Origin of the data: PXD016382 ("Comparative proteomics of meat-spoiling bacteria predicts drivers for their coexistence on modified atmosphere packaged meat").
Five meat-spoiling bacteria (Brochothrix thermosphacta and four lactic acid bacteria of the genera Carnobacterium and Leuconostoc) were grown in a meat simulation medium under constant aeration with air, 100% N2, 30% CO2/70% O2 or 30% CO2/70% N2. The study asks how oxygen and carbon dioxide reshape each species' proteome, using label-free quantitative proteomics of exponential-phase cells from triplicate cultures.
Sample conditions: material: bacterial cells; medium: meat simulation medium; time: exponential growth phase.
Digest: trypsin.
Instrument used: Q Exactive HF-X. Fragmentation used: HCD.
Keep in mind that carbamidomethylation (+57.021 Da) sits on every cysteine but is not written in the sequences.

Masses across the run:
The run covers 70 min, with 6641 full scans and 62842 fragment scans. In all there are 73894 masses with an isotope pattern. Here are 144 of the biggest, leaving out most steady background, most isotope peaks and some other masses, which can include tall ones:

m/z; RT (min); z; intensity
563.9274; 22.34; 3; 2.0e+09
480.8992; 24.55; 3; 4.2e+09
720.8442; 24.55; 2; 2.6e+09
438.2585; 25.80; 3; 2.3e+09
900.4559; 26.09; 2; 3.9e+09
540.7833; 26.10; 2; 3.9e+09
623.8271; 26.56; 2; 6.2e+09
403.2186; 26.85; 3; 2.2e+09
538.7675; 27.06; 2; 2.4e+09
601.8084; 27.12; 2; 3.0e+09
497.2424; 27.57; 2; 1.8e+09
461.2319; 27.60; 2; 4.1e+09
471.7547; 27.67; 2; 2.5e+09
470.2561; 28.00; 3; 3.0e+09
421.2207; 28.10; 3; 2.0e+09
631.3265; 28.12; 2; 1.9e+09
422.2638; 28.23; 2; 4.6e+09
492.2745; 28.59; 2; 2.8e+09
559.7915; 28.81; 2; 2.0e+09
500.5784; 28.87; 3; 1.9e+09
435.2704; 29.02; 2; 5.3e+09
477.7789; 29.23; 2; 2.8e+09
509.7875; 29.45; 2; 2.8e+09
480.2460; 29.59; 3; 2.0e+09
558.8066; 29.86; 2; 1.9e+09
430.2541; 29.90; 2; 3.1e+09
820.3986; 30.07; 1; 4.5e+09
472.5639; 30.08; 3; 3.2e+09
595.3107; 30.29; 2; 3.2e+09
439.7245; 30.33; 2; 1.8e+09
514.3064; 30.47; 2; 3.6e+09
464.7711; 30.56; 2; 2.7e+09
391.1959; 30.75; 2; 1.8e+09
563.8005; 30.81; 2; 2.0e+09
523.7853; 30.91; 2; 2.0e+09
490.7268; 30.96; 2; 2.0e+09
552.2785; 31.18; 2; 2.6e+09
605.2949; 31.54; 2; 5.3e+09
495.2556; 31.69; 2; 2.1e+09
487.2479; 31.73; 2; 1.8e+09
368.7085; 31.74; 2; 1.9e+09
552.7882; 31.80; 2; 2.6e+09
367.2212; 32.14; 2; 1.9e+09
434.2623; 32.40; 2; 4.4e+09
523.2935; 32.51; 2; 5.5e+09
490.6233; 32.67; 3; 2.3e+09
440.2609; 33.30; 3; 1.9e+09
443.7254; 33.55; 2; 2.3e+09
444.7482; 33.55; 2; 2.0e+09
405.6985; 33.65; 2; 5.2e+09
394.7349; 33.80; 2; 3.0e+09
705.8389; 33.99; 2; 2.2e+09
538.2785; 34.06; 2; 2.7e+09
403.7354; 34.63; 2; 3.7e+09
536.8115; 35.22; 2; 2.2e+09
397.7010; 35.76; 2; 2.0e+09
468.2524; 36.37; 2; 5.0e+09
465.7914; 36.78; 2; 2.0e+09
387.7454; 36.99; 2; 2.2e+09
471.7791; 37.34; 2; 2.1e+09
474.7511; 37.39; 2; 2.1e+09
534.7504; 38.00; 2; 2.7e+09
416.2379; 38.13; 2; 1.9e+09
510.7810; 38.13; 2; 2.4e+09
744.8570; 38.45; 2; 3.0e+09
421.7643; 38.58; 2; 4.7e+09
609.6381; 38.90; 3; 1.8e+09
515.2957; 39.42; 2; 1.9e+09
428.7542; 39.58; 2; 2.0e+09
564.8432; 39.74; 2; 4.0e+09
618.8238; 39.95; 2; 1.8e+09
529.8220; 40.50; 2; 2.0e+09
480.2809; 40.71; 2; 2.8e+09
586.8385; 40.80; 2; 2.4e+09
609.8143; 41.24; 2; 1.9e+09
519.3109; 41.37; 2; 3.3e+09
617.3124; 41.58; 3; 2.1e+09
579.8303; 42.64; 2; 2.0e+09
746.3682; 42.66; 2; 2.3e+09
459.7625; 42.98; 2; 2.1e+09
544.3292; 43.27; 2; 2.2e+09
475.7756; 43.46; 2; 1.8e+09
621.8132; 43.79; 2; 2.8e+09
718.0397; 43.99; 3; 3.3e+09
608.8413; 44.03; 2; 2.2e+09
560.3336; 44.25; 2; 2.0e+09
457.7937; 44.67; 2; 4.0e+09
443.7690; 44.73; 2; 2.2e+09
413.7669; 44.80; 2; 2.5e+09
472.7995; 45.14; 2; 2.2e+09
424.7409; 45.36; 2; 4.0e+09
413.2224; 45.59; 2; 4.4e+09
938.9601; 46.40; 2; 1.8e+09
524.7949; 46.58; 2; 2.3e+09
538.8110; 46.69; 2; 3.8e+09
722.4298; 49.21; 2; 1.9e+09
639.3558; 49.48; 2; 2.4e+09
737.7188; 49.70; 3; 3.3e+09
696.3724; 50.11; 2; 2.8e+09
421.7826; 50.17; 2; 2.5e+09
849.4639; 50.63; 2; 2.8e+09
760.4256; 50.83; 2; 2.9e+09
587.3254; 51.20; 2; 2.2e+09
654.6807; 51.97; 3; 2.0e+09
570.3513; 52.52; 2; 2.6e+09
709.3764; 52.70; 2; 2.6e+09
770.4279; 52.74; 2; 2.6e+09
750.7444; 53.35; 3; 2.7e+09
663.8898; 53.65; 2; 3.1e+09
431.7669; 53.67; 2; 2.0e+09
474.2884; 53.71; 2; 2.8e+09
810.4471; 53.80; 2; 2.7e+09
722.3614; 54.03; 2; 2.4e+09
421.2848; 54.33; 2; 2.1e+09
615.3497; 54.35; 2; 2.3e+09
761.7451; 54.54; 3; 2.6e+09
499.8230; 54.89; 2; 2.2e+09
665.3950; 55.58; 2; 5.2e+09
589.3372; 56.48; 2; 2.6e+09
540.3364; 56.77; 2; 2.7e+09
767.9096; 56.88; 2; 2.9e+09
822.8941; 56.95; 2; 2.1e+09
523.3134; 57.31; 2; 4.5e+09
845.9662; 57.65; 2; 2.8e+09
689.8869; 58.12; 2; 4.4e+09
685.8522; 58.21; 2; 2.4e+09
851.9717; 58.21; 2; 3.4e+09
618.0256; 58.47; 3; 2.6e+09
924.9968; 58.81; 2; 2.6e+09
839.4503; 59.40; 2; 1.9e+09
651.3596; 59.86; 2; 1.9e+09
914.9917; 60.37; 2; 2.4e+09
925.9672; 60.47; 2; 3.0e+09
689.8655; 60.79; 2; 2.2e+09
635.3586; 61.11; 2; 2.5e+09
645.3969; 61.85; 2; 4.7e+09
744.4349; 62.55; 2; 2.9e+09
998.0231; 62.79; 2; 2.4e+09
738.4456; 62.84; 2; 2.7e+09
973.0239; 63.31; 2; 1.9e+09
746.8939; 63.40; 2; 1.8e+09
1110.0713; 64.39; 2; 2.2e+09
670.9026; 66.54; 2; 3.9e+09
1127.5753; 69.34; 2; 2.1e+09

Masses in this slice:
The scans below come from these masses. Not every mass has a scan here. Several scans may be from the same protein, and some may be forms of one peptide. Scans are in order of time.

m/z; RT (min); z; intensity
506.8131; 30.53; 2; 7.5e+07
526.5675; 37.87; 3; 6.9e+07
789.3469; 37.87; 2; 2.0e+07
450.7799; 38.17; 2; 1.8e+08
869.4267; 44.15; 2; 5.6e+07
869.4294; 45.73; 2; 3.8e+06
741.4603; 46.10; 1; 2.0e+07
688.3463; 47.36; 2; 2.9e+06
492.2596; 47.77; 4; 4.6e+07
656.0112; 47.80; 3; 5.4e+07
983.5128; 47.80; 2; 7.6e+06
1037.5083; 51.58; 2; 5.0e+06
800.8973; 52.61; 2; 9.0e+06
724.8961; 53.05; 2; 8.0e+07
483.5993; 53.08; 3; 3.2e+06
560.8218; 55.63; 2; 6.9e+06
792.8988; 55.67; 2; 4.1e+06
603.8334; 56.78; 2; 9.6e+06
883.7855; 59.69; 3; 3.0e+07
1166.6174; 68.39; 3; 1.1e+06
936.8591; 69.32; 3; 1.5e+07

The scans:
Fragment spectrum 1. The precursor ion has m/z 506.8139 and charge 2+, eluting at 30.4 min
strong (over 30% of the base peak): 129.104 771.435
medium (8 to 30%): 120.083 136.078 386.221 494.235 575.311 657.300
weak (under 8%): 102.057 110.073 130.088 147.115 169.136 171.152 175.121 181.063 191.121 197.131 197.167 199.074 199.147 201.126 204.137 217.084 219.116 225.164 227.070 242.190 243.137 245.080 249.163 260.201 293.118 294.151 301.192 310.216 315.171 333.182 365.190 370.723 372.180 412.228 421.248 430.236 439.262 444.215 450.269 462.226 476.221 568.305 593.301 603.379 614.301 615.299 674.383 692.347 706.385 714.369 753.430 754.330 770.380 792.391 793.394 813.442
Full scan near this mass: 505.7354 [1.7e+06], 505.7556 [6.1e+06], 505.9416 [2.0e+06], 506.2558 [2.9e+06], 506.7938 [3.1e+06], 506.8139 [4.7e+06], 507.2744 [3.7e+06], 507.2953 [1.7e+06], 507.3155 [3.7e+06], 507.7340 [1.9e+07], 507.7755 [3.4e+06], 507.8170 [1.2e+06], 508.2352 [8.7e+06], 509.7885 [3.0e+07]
Sequences that fit:
  IKPVLEEGK | 0.99
Annotation: 147.115 [y(1)], 204.137 [y(2)], 333.182 [y(3)], 462.226 [y(4)], 575.311 [y(5)], 674.383 [y(6)], 771.435 [y(7)], 386.221 [y(7)^2], 450.269 [y(8)^2], 242.190 [b(2)], 129.104 [y(1)-18], 130.088 [y(1)-17], 315.171 [y(3)-18], 444.215 [y(4)-18], 753.430 [y(7)-18], 225.164 [b(2)-17], 310.216 [internal PVL], 372.180 [internal LEE], 439.262 [internal PVLE], 568.305 [internal PVLEE], 102.057 [imm. E]
Probable second peptide in the scan: EDLYEAM(ox)K (2+, m/z 507.73): 245.080 [b(2)], 294.151 [y(2)], 365.190 [y(3)], 494.235 [y(4)], 657.300 [y(5)], 770.380 [y(6)]

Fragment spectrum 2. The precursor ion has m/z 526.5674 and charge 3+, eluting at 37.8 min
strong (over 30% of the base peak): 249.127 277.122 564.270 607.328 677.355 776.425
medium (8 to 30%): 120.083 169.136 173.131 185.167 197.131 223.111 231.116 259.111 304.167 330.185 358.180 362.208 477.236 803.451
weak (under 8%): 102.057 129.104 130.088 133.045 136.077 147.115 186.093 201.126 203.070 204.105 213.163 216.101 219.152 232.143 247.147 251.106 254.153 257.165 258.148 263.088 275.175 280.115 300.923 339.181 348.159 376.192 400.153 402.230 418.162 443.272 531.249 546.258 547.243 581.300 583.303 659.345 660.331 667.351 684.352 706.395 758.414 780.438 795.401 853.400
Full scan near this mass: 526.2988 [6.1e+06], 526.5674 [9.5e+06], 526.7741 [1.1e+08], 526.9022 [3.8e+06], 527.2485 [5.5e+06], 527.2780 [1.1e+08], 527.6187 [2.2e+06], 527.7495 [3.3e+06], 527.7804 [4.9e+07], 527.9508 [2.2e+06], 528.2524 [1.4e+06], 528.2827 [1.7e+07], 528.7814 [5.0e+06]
Sequences that fit:
  CFDDENITHVDGR | 0.90
Annotation: 232.143 [y(2)], 583.303 [y(5)], 684.352 [y(6)], 133.045 [a(1)], 280.115 [a(2)], 120.083 [imm. F]

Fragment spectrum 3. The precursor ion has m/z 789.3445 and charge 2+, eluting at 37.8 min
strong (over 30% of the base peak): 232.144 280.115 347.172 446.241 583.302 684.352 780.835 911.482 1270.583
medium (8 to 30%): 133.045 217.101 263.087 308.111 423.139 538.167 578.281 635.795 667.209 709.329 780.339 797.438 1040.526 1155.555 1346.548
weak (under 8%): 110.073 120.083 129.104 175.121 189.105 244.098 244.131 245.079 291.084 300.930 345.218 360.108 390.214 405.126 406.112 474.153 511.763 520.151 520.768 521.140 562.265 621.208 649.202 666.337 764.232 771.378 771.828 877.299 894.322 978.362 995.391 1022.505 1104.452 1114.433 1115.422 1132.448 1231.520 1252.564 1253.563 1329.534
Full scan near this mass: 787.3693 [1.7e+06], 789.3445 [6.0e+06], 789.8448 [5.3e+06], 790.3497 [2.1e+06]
Same neutral mass as scan 2, in a different charge state and at about the same time. Shared peaks include scan 2's y(2), y(5) and y(6).
Sequences that fit:
  CFDDENITHVDGR | 0.99
Annotation: 175.121 [y(1)], 232.144 [y(2)], 347.172 [y(3)], 446.241 [y(4)], 583.302 [y(5)], 684.352 [y(6)], 797.438 [y(7)], 911.482 [y(8)], 1040.526 [y(9)], 520.768 [y(9)^2], 1155.555 [y(10)], 578.281 [y(10)^2], 1270.583 [y(11)], 635.795 [y(11)^2], 709.329 [y(12)^2], 308.111 [b(2)], 423.139 [b(3)], 538.167 [b(4)], 667.209 [b(5)], 995.391 [b(8)], 1132.448 [b(9)], 1231.520 [b(10)], 1346.548 [b(11)], 666.337 [y(6)-18], 390.214 [y(7)-18^2], 511.763 [y(9)-18^2], 1252.564 [y(11)-18], 1253.563 [y(11)-17], 405.126 [b(3)-18], 520.151 [b(4)-18], 649.202 [b(5)-18], 764.232 [b(6)-17], 978.362 [b(8)-17], 1114.433 [b(9)-18], 1115.422 [b(9)-17], 1329.534 [b(11)-17], 133.045 [a(1)], 280.115 [a(2)], 1104.452 [a(9)], 780.339 [prec-18^2], 780.835 [prec-17^2], 244.098 [internal EN], 245.079 [internal DE], 360.108 [internal DDE], 474.153 [internal DDEN], 110.073 [imm. H], 120.083 [imm. F]

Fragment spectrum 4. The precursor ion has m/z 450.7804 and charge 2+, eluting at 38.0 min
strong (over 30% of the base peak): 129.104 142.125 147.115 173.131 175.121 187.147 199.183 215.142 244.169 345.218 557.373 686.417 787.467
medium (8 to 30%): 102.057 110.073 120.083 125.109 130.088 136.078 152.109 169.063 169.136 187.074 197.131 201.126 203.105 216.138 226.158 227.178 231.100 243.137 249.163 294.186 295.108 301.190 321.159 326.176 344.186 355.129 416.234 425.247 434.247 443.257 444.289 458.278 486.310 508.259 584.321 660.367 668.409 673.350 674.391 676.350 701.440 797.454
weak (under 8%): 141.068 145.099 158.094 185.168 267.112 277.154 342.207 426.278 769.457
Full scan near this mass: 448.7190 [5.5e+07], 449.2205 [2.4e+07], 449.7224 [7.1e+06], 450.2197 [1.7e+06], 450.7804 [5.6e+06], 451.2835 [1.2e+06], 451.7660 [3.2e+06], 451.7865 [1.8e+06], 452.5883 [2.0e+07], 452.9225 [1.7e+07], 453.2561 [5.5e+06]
Sequences that fit:
  LTELVTPK | 0.99
Annotation: 147.115 [y(1)], 244.169 [y(2)], 345.218 [y(3)], 444.289 [y(4)], 557.373 [y(5)], 686.417 [y(6)], 787.467 [y(7)], 215.142 [b(2)], 344.186 [b(3)], 129.104 [y(1)-18], 130.088 [y(1)-17], 226.158 [y(2)-18], 426.278 [y(4)-18], 668.409 [y(6)-18], 769.457 [y(7)-18], 197.131 [b(2)-18], 326.176 [b(3)-18], 187.147 [a(2)], 173.131 [internal VT-28], 201.126 [internal VT], 203.105 [internal TE-28], 231.100 [internal TE], 243.137 [internal EL], 342.207 [internal ELV], 443.257 [internal TELV], 102.057 [imm. E]

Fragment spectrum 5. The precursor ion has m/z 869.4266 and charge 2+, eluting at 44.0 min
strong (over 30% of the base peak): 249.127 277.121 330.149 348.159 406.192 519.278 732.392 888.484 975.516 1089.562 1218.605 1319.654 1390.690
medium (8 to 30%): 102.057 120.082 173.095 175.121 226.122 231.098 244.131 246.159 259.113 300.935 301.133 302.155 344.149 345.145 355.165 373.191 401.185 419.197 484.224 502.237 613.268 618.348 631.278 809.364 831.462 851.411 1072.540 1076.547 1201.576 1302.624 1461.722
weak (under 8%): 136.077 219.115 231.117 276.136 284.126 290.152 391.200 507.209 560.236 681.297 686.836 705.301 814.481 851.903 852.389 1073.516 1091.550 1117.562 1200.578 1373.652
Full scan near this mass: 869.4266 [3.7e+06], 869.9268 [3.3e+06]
Sequences that fit:
  EFAATENSGVNVICAR | 0.99
Annotation: 175.121 [y(1)], 246.159 [y(2)], 406.192 [y(3)], 519.278 [y(4)], 618.348 [y(5)], 732.392 [y(6)], 831.462 [y(7)], 888.484 [y(8)], 975.516 [y(9)], 1089.562 [y(10)], 1218.605 [y(11)], 1319.654 [y(12)], 1390.690 [y(13)], 1461.722 [y(14)], 277.121 [b(2)], 348.159 [b(3)], 419.197 [b(4)], 1072.540 [y(10)-17], 1201.576 [y(11)-17], 1302.624 [y(12)-17], 259.113 [b(2)-18], 330.149 [b(3)-18], 401.185 [b(4)-18], 502.237 [b(5)-18], 631.278 [b(6)-18], 102.057 [a(1)], 249.127 [a(2)], 391.200 [a(4)], 173.095 [internal AT], 219.115 [internal FA], 226.122 [internal AAT-18], 244.131 [internal AAT], 290.152 [internal FAA], 345.145 [internal TEN], 120.082 [imm. F]

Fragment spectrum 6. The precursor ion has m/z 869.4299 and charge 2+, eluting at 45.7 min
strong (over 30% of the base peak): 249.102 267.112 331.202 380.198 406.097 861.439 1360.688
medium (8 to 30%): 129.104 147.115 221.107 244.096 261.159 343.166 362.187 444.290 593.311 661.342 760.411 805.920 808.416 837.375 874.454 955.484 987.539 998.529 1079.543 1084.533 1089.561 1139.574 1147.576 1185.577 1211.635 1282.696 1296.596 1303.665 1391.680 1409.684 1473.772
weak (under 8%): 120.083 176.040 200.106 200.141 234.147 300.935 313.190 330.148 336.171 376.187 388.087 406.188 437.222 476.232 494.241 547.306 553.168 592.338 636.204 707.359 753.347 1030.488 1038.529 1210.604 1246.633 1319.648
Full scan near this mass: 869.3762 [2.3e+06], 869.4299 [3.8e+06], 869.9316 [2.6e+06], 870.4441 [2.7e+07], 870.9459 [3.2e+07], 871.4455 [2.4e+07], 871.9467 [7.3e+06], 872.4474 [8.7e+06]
Same precursor as scan 5, but 2 min later. Recurring here: scan 5's y(3), y(10) and y(12).
Sequences that fit:
  EFAATENSGVNVICAR | 0.60
  EMNQRLRDAADGAYK | 0.05
More than one sequence is compatible with the scan.
Annotation, taking the likeliest candidate: 406.188 [y(3)], 1089.561 [y(10)], 1319.648 [y(12)], 330.148 [b(3)-18], 120.083 [imm. F]

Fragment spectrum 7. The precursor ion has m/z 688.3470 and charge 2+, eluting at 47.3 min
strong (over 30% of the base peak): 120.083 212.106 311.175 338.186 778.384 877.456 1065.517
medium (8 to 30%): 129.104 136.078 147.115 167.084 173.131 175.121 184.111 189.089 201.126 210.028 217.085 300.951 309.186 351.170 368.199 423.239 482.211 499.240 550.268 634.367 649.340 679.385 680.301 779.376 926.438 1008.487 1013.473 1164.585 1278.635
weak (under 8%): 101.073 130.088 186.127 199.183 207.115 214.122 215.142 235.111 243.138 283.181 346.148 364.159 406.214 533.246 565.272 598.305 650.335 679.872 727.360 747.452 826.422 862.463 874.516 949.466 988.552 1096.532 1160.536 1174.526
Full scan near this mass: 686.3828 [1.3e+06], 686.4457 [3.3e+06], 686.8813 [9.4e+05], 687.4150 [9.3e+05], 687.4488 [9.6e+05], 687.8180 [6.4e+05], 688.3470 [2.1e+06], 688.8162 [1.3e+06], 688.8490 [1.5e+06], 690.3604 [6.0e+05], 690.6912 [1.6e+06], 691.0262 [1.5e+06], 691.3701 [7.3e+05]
Sequences that fit:
  PNVGMVEVPDYR | 0.99
Annotation: 175.121 [y(1)], 338.186 [y(2)], 550.268 [y(4)], 649.340 [y(5)], 778.384 [y(6)], 877.456 [y(7)], 1008.487 [y(8)], 1065.517 [y(9)], 1164.585 [y(10)], 1278.635 [y(11)], 212.106 [b(2)], 311.175 [b(3)], 368.199 [b(4)], 499.240 [b(5)], 598.305 [b(6)], 727.360 [b(7)], 826.422 [b(8)], 533.246 [y(4)-17], 351.170 [b(4)-17], 482.211 [b(5)-17], 184.111 [a(2)], 283.181 [a(3)], 186.127 [internal NV-28], 214.122 [internal NV], 136.078 [imm. Y]

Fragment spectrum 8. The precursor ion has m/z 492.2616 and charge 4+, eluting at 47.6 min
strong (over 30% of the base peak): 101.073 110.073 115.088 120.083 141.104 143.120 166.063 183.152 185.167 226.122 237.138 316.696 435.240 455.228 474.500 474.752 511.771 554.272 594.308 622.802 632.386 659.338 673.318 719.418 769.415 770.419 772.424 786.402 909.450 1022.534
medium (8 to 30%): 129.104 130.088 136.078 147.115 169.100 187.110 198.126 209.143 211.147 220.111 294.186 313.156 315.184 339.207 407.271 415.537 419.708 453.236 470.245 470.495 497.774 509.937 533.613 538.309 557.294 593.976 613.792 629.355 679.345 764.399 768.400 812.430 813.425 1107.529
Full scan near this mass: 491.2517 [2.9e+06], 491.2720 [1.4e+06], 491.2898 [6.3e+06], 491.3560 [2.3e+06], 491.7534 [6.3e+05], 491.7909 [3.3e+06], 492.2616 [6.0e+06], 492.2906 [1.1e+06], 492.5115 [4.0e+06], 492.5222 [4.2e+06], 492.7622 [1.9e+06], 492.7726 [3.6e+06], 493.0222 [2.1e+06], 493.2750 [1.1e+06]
Sequences that fit:
  APQAAGIIHSDFEHGFIR | 0.99
Annotation: 629.355 [y(5)], 315.184 [y(5)^2], 453.236 [y(7)^2], 1107.529 [y(9)], 554.272 [y(9)^2], 622.802 [y(10)^2], 415.537 [y(10)^3], 679.345 [y(11)^2], 764.399 [y(13)^2], 509.937 [y(13)^3], 533.613 [y(14)^3], 557.294 [y(15)^3], 474.500 [y(17)^4], 169.100 [b(2)], 613.792 [y(10)-18^2], 141.104 [a(2)], 538.309 [internal PQAAGI], 101.073 [imm. Q], 110.073 [imm. H], 120.083 [imm. F], 474.752 [y(17)^4+i]
Probable second peptide in the scan: VHPGHFYALPQSPQLFK (4+, m/z 492.27): 147.115 [y(1)], 237.138 [b(2)], 294.186 [y(2)], 407.271 [y(3)], 632.386 [y(5)], 719.418 [y(6)], 909.450 [b(8)], 1022.534 [b(9)]

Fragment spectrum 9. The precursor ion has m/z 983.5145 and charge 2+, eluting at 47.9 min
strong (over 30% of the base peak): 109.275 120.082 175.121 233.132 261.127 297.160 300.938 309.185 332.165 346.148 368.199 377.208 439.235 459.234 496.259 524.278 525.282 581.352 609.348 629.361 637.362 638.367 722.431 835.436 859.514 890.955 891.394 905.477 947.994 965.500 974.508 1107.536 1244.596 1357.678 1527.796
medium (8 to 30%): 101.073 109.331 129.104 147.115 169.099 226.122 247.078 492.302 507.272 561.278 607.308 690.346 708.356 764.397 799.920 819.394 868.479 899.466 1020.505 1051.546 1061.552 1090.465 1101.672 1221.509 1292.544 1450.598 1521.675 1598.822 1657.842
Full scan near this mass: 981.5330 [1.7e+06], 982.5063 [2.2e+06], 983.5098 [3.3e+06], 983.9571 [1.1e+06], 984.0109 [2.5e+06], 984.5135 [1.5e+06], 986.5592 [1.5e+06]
The same neutral mass as scan 8, in a different charge state and at about the same time. Recurring here: that scan's b(2), y(5), y(9) and y(13)^2.
Sequences that fit:
  APQAAGIIHSDFEHGFIR | 0.99
Annotation: 175.121 [y(1)], 492.302 [y(4)], 629.361 [y(5)], 905.477 [y(7)], 1020.505 [y(8)], 1107.536 [y(9)], 1244.596 [y(10)], 1357.678 [y(11)], 1527.796 [y(13)], 764.397 [y(13)^2], 1598.822 [y(14)], 799.920 [y(14)^2], 835.436 [y(15)^2], 899.466 [y(16)^2], 947.994 [y(17)^2], 169.099 [b(2)], 297.160 [b(3)], 368.199 [b(4)], 439.235 [b(5)], 496.259 [b(6)], 609.348 [b(7)], 722.431 [b(8)], 1061.552 [b(11)], 890.955 [y(16)-17^2], 581.352 [a(7)], 974.508 [prec-18^2], 226.122 [internal PQ], 101.073 [imm. Q], 120.082 [imm. F]

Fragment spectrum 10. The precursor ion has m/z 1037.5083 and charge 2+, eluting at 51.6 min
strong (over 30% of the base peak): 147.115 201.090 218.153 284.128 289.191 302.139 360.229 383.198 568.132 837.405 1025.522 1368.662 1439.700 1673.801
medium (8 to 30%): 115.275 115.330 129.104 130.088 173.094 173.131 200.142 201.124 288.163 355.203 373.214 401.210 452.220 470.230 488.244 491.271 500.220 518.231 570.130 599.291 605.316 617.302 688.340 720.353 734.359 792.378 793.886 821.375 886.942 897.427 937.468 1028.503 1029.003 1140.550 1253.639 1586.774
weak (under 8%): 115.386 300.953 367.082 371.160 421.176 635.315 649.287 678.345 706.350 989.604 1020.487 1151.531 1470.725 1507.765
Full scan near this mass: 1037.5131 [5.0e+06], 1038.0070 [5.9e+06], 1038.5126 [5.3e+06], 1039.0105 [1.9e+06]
Sequences that fit:
  AETVSFADLDKYENMAAAK | 0.99
Annotation: 147.115 [y(1)], 218.153 [y(2)], 289.191 [y(3)], 360.229 [y(4)], 491.271 [y(5)], 605.316 [y(6)], 734.359 [y(7)], 897.427 [y(8)], 1025.522 [y(9)], 1140.550 [y(10)], 1253.639 [y(11)], 1368.662 [y(12)], 1439.700 [y(13)], 720.353 [y(13)^2], 1586.774 [y(14)], 793.886 [y(14)^2], 1673.801 [y(15)], 837.405 [y(15)^2], 886.942 [y(16)^2], 937.468 [y(17)^2], 201.090 [b(2)], 302.139 [b(3)], 401.210 [b(4)], 488.244 [b(5)], 635.315 [b(6)], 706.350 [b(7)], 821.375 [b(8)], 792.378 [b(14)^2], 129.104 [y(1)-18], 130.088 [y(1)-17], 200.142 [y(2)-18], 201.124 [y(2)-17], 284.128 [b(3)-18], 383.198 [b(4)-18], 470.230 [b(5)-18], 617.302 [b(6)-18], 688.340 [b(7)-18], 173.094 [a(2)], 373.214 [a(4)], 1028.503 [prec-18^2], 1029.003 [prec-17^2], 421.176 [internal SFAD]

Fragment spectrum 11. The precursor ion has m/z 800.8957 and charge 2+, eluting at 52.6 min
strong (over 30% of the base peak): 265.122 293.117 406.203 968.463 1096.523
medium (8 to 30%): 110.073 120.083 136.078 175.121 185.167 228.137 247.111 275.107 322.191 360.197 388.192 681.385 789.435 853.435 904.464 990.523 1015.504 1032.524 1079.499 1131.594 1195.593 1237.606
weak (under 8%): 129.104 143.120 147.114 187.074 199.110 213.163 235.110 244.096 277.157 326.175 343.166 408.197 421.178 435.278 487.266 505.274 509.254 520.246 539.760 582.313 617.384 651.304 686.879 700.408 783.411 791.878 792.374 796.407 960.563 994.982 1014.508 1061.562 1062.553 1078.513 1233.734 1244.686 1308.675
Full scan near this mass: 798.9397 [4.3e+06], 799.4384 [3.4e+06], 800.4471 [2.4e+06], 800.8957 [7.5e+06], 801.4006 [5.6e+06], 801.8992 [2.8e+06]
Sequences that fit:
  EYIVQDGDVM(ox)LFR | 0.99
Annotation: 175.121 [y(1)], 322.191 [y(2)], 435.278 [y(3)], 582.313 [y(4)], 681.385 [y(5)], 796.407 [y(6)], 853.435 [y(7)], 968.463 [y(8)], 1096.523 [y(9)], 1195.593 [y(10)], 1308.675 [y(11)], 293.117 [b(2)], 406.203 [b(3)], 505.274 [b(4)], 617.384 [y(5)-64], 789.435 [y(7)-64], 904.464 [y(8)-64], 1032.524 [y(9)-64], 1078.513 [y(9)-18], 1079.499 [y(9)-17], 539.760 [y(9)-18^2], 1131.594 [y(10)-64], 1244.686 [y(11)-64], 275.107 [b(2)-18], 388.192 [b(3)-18], 487.266 [b(4)-18], 265.122 [a(2)], 185.167 [internal IV-28], 213.163 [internal IV], 228.137 [internal VQ], 244.096 [internal QD], 277.157 [internal YI], 343.166 [internal VQD], 360.197 [internal VM(ox)L], 120.083 [imm. F], 136.078 [imm. Y]

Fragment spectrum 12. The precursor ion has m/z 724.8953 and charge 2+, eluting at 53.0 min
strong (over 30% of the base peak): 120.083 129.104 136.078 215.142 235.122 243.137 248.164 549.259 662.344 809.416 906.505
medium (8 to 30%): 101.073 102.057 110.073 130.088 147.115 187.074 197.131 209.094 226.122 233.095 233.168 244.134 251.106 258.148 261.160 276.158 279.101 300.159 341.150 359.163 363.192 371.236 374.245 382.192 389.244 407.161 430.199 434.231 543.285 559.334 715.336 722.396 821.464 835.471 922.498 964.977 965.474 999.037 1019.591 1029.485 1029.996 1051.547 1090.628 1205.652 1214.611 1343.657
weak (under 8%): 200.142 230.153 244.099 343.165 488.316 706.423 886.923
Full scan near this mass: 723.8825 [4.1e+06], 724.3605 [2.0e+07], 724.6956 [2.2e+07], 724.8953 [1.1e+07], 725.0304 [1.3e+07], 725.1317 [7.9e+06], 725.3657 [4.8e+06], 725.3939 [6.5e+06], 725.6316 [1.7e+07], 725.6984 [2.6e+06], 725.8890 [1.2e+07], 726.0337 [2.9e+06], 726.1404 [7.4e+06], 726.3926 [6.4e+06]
Sequences that fit:
  DKDALAEFAVLEK | 0.99
Annotation: 147.115 [y(1)], 276.158 [y(2)], 389.244 [y(3)], 488.316 [y(4)], 706.423 [y(6)], 835.471 [y(7)], 906.505 [y(8)], 1019.591 [y(9)], 1090.628 [y(10)], 1205.652 [y(11)], 244.134 [b(2)], 359.163 [b(3)], 430.199 [b(4)], 543.285 [b(5)], 129.104 [y(1)-18], 130.088 [y(1)-17], 258.148 [y(2)-18], 371.236 [y(3)-18], 226.122 [b(2)-18], 341.150 [b(3)-18], 300.159 [internal DAL], 102.057 [imm. E], 120.083 [imm. F]
Probable second peptide in the scan: YDQIPHFPVSTVEGHAGQLVYGQLGGK (4+, m/z 725.13): 261.160 [y(3)], 279.101 [b(2)], 374.245 [y(4)], 407.161 [b(3)], 722.396 [y(7)], 821.464 [y(8)]

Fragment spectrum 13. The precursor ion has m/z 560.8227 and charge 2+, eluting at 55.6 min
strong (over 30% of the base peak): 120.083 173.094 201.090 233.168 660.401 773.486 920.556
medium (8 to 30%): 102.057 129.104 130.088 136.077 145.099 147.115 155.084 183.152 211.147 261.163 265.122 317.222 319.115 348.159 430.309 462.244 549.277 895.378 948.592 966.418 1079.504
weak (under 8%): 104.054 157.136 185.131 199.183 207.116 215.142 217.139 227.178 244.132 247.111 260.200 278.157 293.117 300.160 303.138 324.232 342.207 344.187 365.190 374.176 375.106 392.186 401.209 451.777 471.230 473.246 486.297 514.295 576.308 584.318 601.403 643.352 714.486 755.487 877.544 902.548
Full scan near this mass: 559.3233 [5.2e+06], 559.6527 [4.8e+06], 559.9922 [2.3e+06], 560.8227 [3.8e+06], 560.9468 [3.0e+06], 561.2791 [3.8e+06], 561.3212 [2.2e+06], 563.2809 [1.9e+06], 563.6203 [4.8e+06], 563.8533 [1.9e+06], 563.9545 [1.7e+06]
Sequences that fit:
  AEFLTELGIK | 0.99
Annotation: 147.115 [y(1)], 260.200 [y(2)], 317.222 [y(3)], 430.309 [y(4)], 660.401 [y(6)], 773.486 [y(7)], 920.556 [y(8)], 201.090 [b(2)], 348.159 [b(3)], 129.104 [y(1)-18], 130.088 [y(1)-17], 902.548 [y(8)-18], 451.777 [y(8)-18^2], 173.094 [a(2)], 215.142 [internal LT], 233.168 [internal FL-28], 261.163 [internal FL], 300.160 [internal ELG], 344.187 [internal LTE], 401.209 [internal TELG], 102.057 [imm. E], 120.083 [imm. F]

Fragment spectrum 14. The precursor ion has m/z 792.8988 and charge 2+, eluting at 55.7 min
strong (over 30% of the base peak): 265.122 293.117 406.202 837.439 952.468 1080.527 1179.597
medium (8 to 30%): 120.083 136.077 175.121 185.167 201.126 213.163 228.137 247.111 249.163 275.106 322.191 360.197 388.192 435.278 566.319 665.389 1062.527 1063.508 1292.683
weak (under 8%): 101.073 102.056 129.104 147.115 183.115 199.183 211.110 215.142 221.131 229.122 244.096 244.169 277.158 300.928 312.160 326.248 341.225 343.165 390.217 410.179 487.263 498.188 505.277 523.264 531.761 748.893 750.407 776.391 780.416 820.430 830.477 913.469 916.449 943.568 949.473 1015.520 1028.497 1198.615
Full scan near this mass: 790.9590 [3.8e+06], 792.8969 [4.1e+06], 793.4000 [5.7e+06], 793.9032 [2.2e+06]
Relative to scan 11, the neutral mass is about 15.99 Da lighter. Recurring here: scan 11's b(2), b(3), b(4), y(1), y(2) and y(3). Moved by the same mass: that scan's y(4) to 566.319, y(5) to 665.389, y(6) to 780.416, y(7) to 837.439, y(8) to 952.468.
Sequences that fit:
  EYIVQDGDVMLFR | 0.99
Annotation: 175.121 [y(1)], 322.191 [y(2)], 435.278 [y(3)], 566.319 [y(4)], 665.389 [y(5)], 780.416 [y(6)], 837.439 [y(7)], 952.468 [y(8)], 1080.527 [y(9)], 1179.597 [y(10)], 1292.683 [y(11)], 293.117 [b(2)], 406.202 [b(3)], 505.277 [b(4)], 1062.527 [y(9)-18], 1063.508 [y(9)-17], 531.761 [y(9)-18^2], 275.106 [b(2)-18], 388.192 [b(3)-18], 487.263 [b(4)-18], 102.056 [a(1)], 265.122 [a(2)], 185.167 [internal IV-28], 213.163 [internal IV], 228.137 [internal VQ], 244.096 [internal QD], 249.163 [internal YI-28], 277.158 [internal YI], 341.225 [internal IVQ], 343.165 [internal VQD], 101.073 [imm. Q], 120.083 [imm. F], 136.077 [imm. Y]
Probable second peptide in the scan: VYM(ox)LIEPDLSFNK (2+, m/z 792.91): 147.115 [y(1)], 410.179 [b(3)], 523.264 [b(4)], 820.430 [y(7)], 949.473 [y(8)]

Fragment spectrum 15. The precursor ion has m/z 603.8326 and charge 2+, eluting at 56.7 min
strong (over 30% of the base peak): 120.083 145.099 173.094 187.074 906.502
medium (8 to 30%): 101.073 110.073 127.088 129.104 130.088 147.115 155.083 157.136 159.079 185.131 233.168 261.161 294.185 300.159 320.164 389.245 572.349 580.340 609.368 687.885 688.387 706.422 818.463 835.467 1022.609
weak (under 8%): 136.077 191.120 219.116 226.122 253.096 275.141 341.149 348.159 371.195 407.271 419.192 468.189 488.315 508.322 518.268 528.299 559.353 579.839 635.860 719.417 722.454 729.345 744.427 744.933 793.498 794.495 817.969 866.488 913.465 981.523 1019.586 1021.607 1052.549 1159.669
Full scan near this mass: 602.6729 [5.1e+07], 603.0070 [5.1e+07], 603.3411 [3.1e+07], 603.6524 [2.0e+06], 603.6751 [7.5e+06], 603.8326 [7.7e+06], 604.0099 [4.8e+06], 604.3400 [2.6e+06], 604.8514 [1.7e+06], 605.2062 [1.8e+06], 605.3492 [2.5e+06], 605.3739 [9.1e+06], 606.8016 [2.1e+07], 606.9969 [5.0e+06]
Sequences that fit:
  DALAEFAVLEK isolated at M+1 | 0.99
Annotation: 147.115 [y(1)], 389.245 [y(3)], 488.315 [y(4)], 559.353 [y(5)], 706.422 [y(6)], 835.467 [y(7)], 906.502 [y(8)], 1019.586 [y(9)], 187.074 [b(2)], 300.159 [b(3)], 371.195 [b(4)], 129.104 [y(1)-18], 130.088 [y(1)-17], 159.079 [a(2)], 348.159 [internal AEF], 120.083 [imm. F]

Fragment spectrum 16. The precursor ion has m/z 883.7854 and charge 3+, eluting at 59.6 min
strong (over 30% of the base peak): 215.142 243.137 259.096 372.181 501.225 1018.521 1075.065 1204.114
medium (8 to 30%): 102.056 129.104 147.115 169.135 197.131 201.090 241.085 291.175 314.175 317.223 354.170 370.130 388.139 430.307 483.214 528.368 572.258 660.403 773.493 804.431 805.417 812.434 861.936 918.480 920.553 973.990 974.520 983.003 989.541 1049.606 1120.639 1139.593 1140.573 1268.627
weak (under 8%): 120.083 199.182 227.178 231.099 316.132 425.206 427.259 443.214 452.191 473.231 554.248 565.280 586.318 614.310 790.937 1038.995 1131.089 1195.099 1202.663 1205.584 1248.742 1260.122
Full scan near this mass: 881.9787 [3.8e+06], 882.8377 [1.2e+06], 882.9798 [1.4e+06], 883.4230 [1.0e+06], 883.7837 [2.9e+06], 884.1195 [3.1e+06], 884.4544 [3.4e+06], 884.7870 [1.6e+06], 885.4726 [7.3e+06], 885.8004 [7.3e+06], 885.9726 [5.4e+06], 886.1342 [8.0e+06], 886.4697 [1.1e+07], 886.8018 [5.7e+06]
Relative to scan 13, this peptide measures about 1528.70 Da heavier. The peaks in common include scan 13's y(1), y(3), y(4), y(6), y(7) and y(8).
Sequences that fit:
  IEEEIAELDDDEKAEFLTELGIK | 0.99
Annotation: 147.115 [y(1)], 317.223 [y(3)], 430.307 [y(4)], 660.403 [y(6)], 773.493 [y(7)], 920.553 [y(8)], 1049.606 [y(9)], 1120.639 [y(10)], 1248.742 [y(11)], 804.431 [y(14)^2], 861.936 [y(15)^2], 918.480 [y(16)^2], 983.003 [y(17)^2], 1018.521 [y(18)^2], 1075.065 [y(19)^2], 1139.593 [y(20)^2], 1204.114 [y(21)^2], 1268.627 [y(22)^2], 243.137 [b(2)], 372.181 [b(3)], 501.225 [b(4)], 614.310 [b(5)], 129.104 [y(1)-18], 973.990 [y(17)-18^2], 1195.099 [y(21)-18^2], 1260.122 [y(22)-17^2], 354.170 [b(3)-18], 483.214 [b(4)-18], 215.142 [a(2)], 473.231 [a(4)], 586.318 [a(5)], 201.090 [internal AE], 231.099 [internal TE], 241.085 [internal EE-18], 259.096 [internal EE], 314.175 [internal EIA], 370.130 [internal EEE-18], 388.139 [internal EEE], 427.259 [internal IAEL], 102.056 [imm. E], 120.083 [imm. F]

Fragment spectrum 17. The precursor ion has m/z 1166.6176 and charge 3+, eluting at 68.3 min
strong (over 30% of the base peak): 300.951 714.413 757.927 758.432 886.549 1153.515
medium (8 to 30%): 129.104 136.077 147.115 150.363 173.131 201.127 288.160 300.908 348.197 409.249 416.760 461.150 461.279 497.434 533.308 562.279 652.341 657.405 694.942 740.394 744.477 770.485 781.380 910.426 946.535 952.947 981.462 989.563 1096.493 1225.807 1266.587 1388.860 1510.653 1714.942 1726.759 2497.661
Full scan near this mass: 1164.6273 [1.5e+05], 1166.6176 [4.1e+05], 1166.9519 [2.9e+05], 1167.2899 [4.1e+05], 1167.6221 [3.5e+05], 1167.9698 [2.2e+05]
Sequences that fit:
  SLFLLTIKPVLYVANVSEDEIGDAEENEYVK | 0.99
Annotation: 147.115 [y(1)], 409.249 [y(3)], 652.341 [y(5)], 781.380 [y(6)], 910.426 [y(7)], 981.462 [y(8)], 1096.493 [y(9)], 1153.515 [y(10)], 1266.587 [y(11)], 1510.653 [y(13)], 1726.759 [y(15)], 201.127 [b(2)], 348.197 [b(3)], 461.279 [b(4)], 1225.807 [b(11)], 1388.860 [b(12)], 694.942 [b(12)^2], 744.477 [b(13)^2], 886.549 [b(16)^2], 129.104 [y(1)-18], 657.405 [b(6)-18], 770.485 [b(7)-18], 173.131 [a(2)], 136.077 [imm. Y]

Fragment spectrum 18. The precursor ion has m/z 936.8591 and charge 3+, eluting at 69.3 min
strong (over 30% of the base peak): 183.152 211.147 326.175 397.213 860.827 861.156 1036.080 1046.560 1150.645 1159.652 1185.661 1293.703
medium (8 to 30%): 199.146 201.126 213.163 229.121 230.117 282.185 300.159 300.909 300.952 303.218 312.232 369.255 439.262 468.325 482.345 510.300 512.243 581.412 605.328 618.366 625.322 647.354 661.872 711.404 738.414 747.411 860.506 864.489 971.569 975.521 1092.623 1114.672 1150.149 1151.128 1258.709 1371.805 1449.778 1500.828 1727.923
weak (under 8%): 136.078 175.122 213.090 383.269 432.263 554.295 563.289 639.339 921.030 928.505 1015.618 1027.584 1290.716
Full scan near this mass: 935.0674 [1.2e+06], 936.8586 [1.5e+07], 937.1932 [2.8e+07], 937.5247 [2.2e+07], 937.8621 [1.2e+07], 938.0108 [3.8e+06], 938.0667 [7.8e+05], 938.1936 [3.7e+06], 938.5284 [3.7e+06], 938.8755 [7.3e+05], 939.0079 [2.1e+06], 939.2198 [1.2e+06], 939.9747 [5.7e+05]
Sequences that fit:
  IDPIADIETINLELVLADLESVEKR | 0.99
Annotation: 175.122 [y(1)], 303.218 [y(2)], 432.263 [y(3)], 618.366 [y(5)], 747.411 [y(6)], 860.506 [y(7)], 975.521 [y(8)], 1046.560 [y(9)], 1159.652 [y(10)], 1258.709 [y(11)], 1371.805 [y(12)], 1500.828 [y(13)], 864.489 [y(15)^2], 921.030 [y(16)^2], 971.569 [y(17)^2], 1036.080 [y(18)^2], 1092.623 [y(19)^2], 1150.149 [y(20)^2], 1185.661 [y(21)^2], 1290.716 [y(23)^2], 229.121 [b(2)], 326.175 [b(3)], 439.262 [b(4)], 510.300 [b(5)], 625.322 [b(6)], 738.414 [b(7)], 201.126 [a(2)], 282.185 [internal PIA], 300.159 [internal IAD], 397.213 [internal DPIA], 639.339 [internal PIADIE], 1150.645 [y(20)^2+i]

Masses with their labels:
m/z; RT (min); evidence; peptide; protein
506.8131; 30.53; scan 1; IKPVLEEGK; ychF
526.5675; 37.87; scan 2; CFDDENITHVDGR; ychF
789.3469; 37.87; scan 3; CFDDENITHVDGR; ychF
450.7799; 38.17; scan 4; LTELVTPK; ychF
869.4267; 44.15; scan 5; EFAATENSGVNVICAR; ychF
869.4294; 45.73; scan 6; EFAATENSGVNVICAR (uncertain); ychF, if the peptide is right
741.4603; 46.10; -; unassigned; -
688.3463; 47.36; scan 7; PNVGMVEVPDYR; ychF
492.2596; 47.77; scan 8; APQAAGIIHSDFEHGFIR; ychF
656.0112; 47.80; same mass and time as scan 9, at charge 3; APQAAGIIHSDFEHGFIR; ychF
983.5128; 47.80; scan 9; APQAAGIIHSDFEHGFIR; ychF
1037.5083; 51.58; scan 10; AETVSFADLDKYENMAAAK; ychF
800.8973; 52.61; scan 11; EYIVQDGDVM(ox)LFR; ychF
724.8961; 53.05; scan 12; DKDALAEFAVLEK; ychF
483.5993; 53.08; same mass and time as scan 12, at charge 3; DKDALAEFAVLEK; ychF
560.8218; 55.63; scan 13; AEFLTELGIK; ychF
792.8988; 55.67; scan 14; EYIVQDGDVMLFR; ychF
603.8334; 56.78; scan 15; DALAEFAVLEK isolated at M+1; ychF
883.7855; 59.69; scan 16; IEEEIAELDDDEKAEFLTELGIK; ychF
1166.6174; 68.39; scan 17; SLFLLTIKPVLYVANVSEDEIGDAEENEYVK; ychF
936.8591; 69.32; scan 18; IDPIADIETINLELVLADLESVEKR; ychF

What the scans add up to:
- Scans 1, 2, 3, 4, 5, 7, 8, 9, 10, 11, 12, 13, 14, 15, 16, 17 and 18: 14 peptides of Ribosome-binding ATPase YchF (ychF, A0AAW9KBN5). These scans cover residues 39-50, 54-61, 106-143, 155-176, 193-223, 227-265, 304-340 and 351-363 of its 366 residues. Scan 6 may belong here too.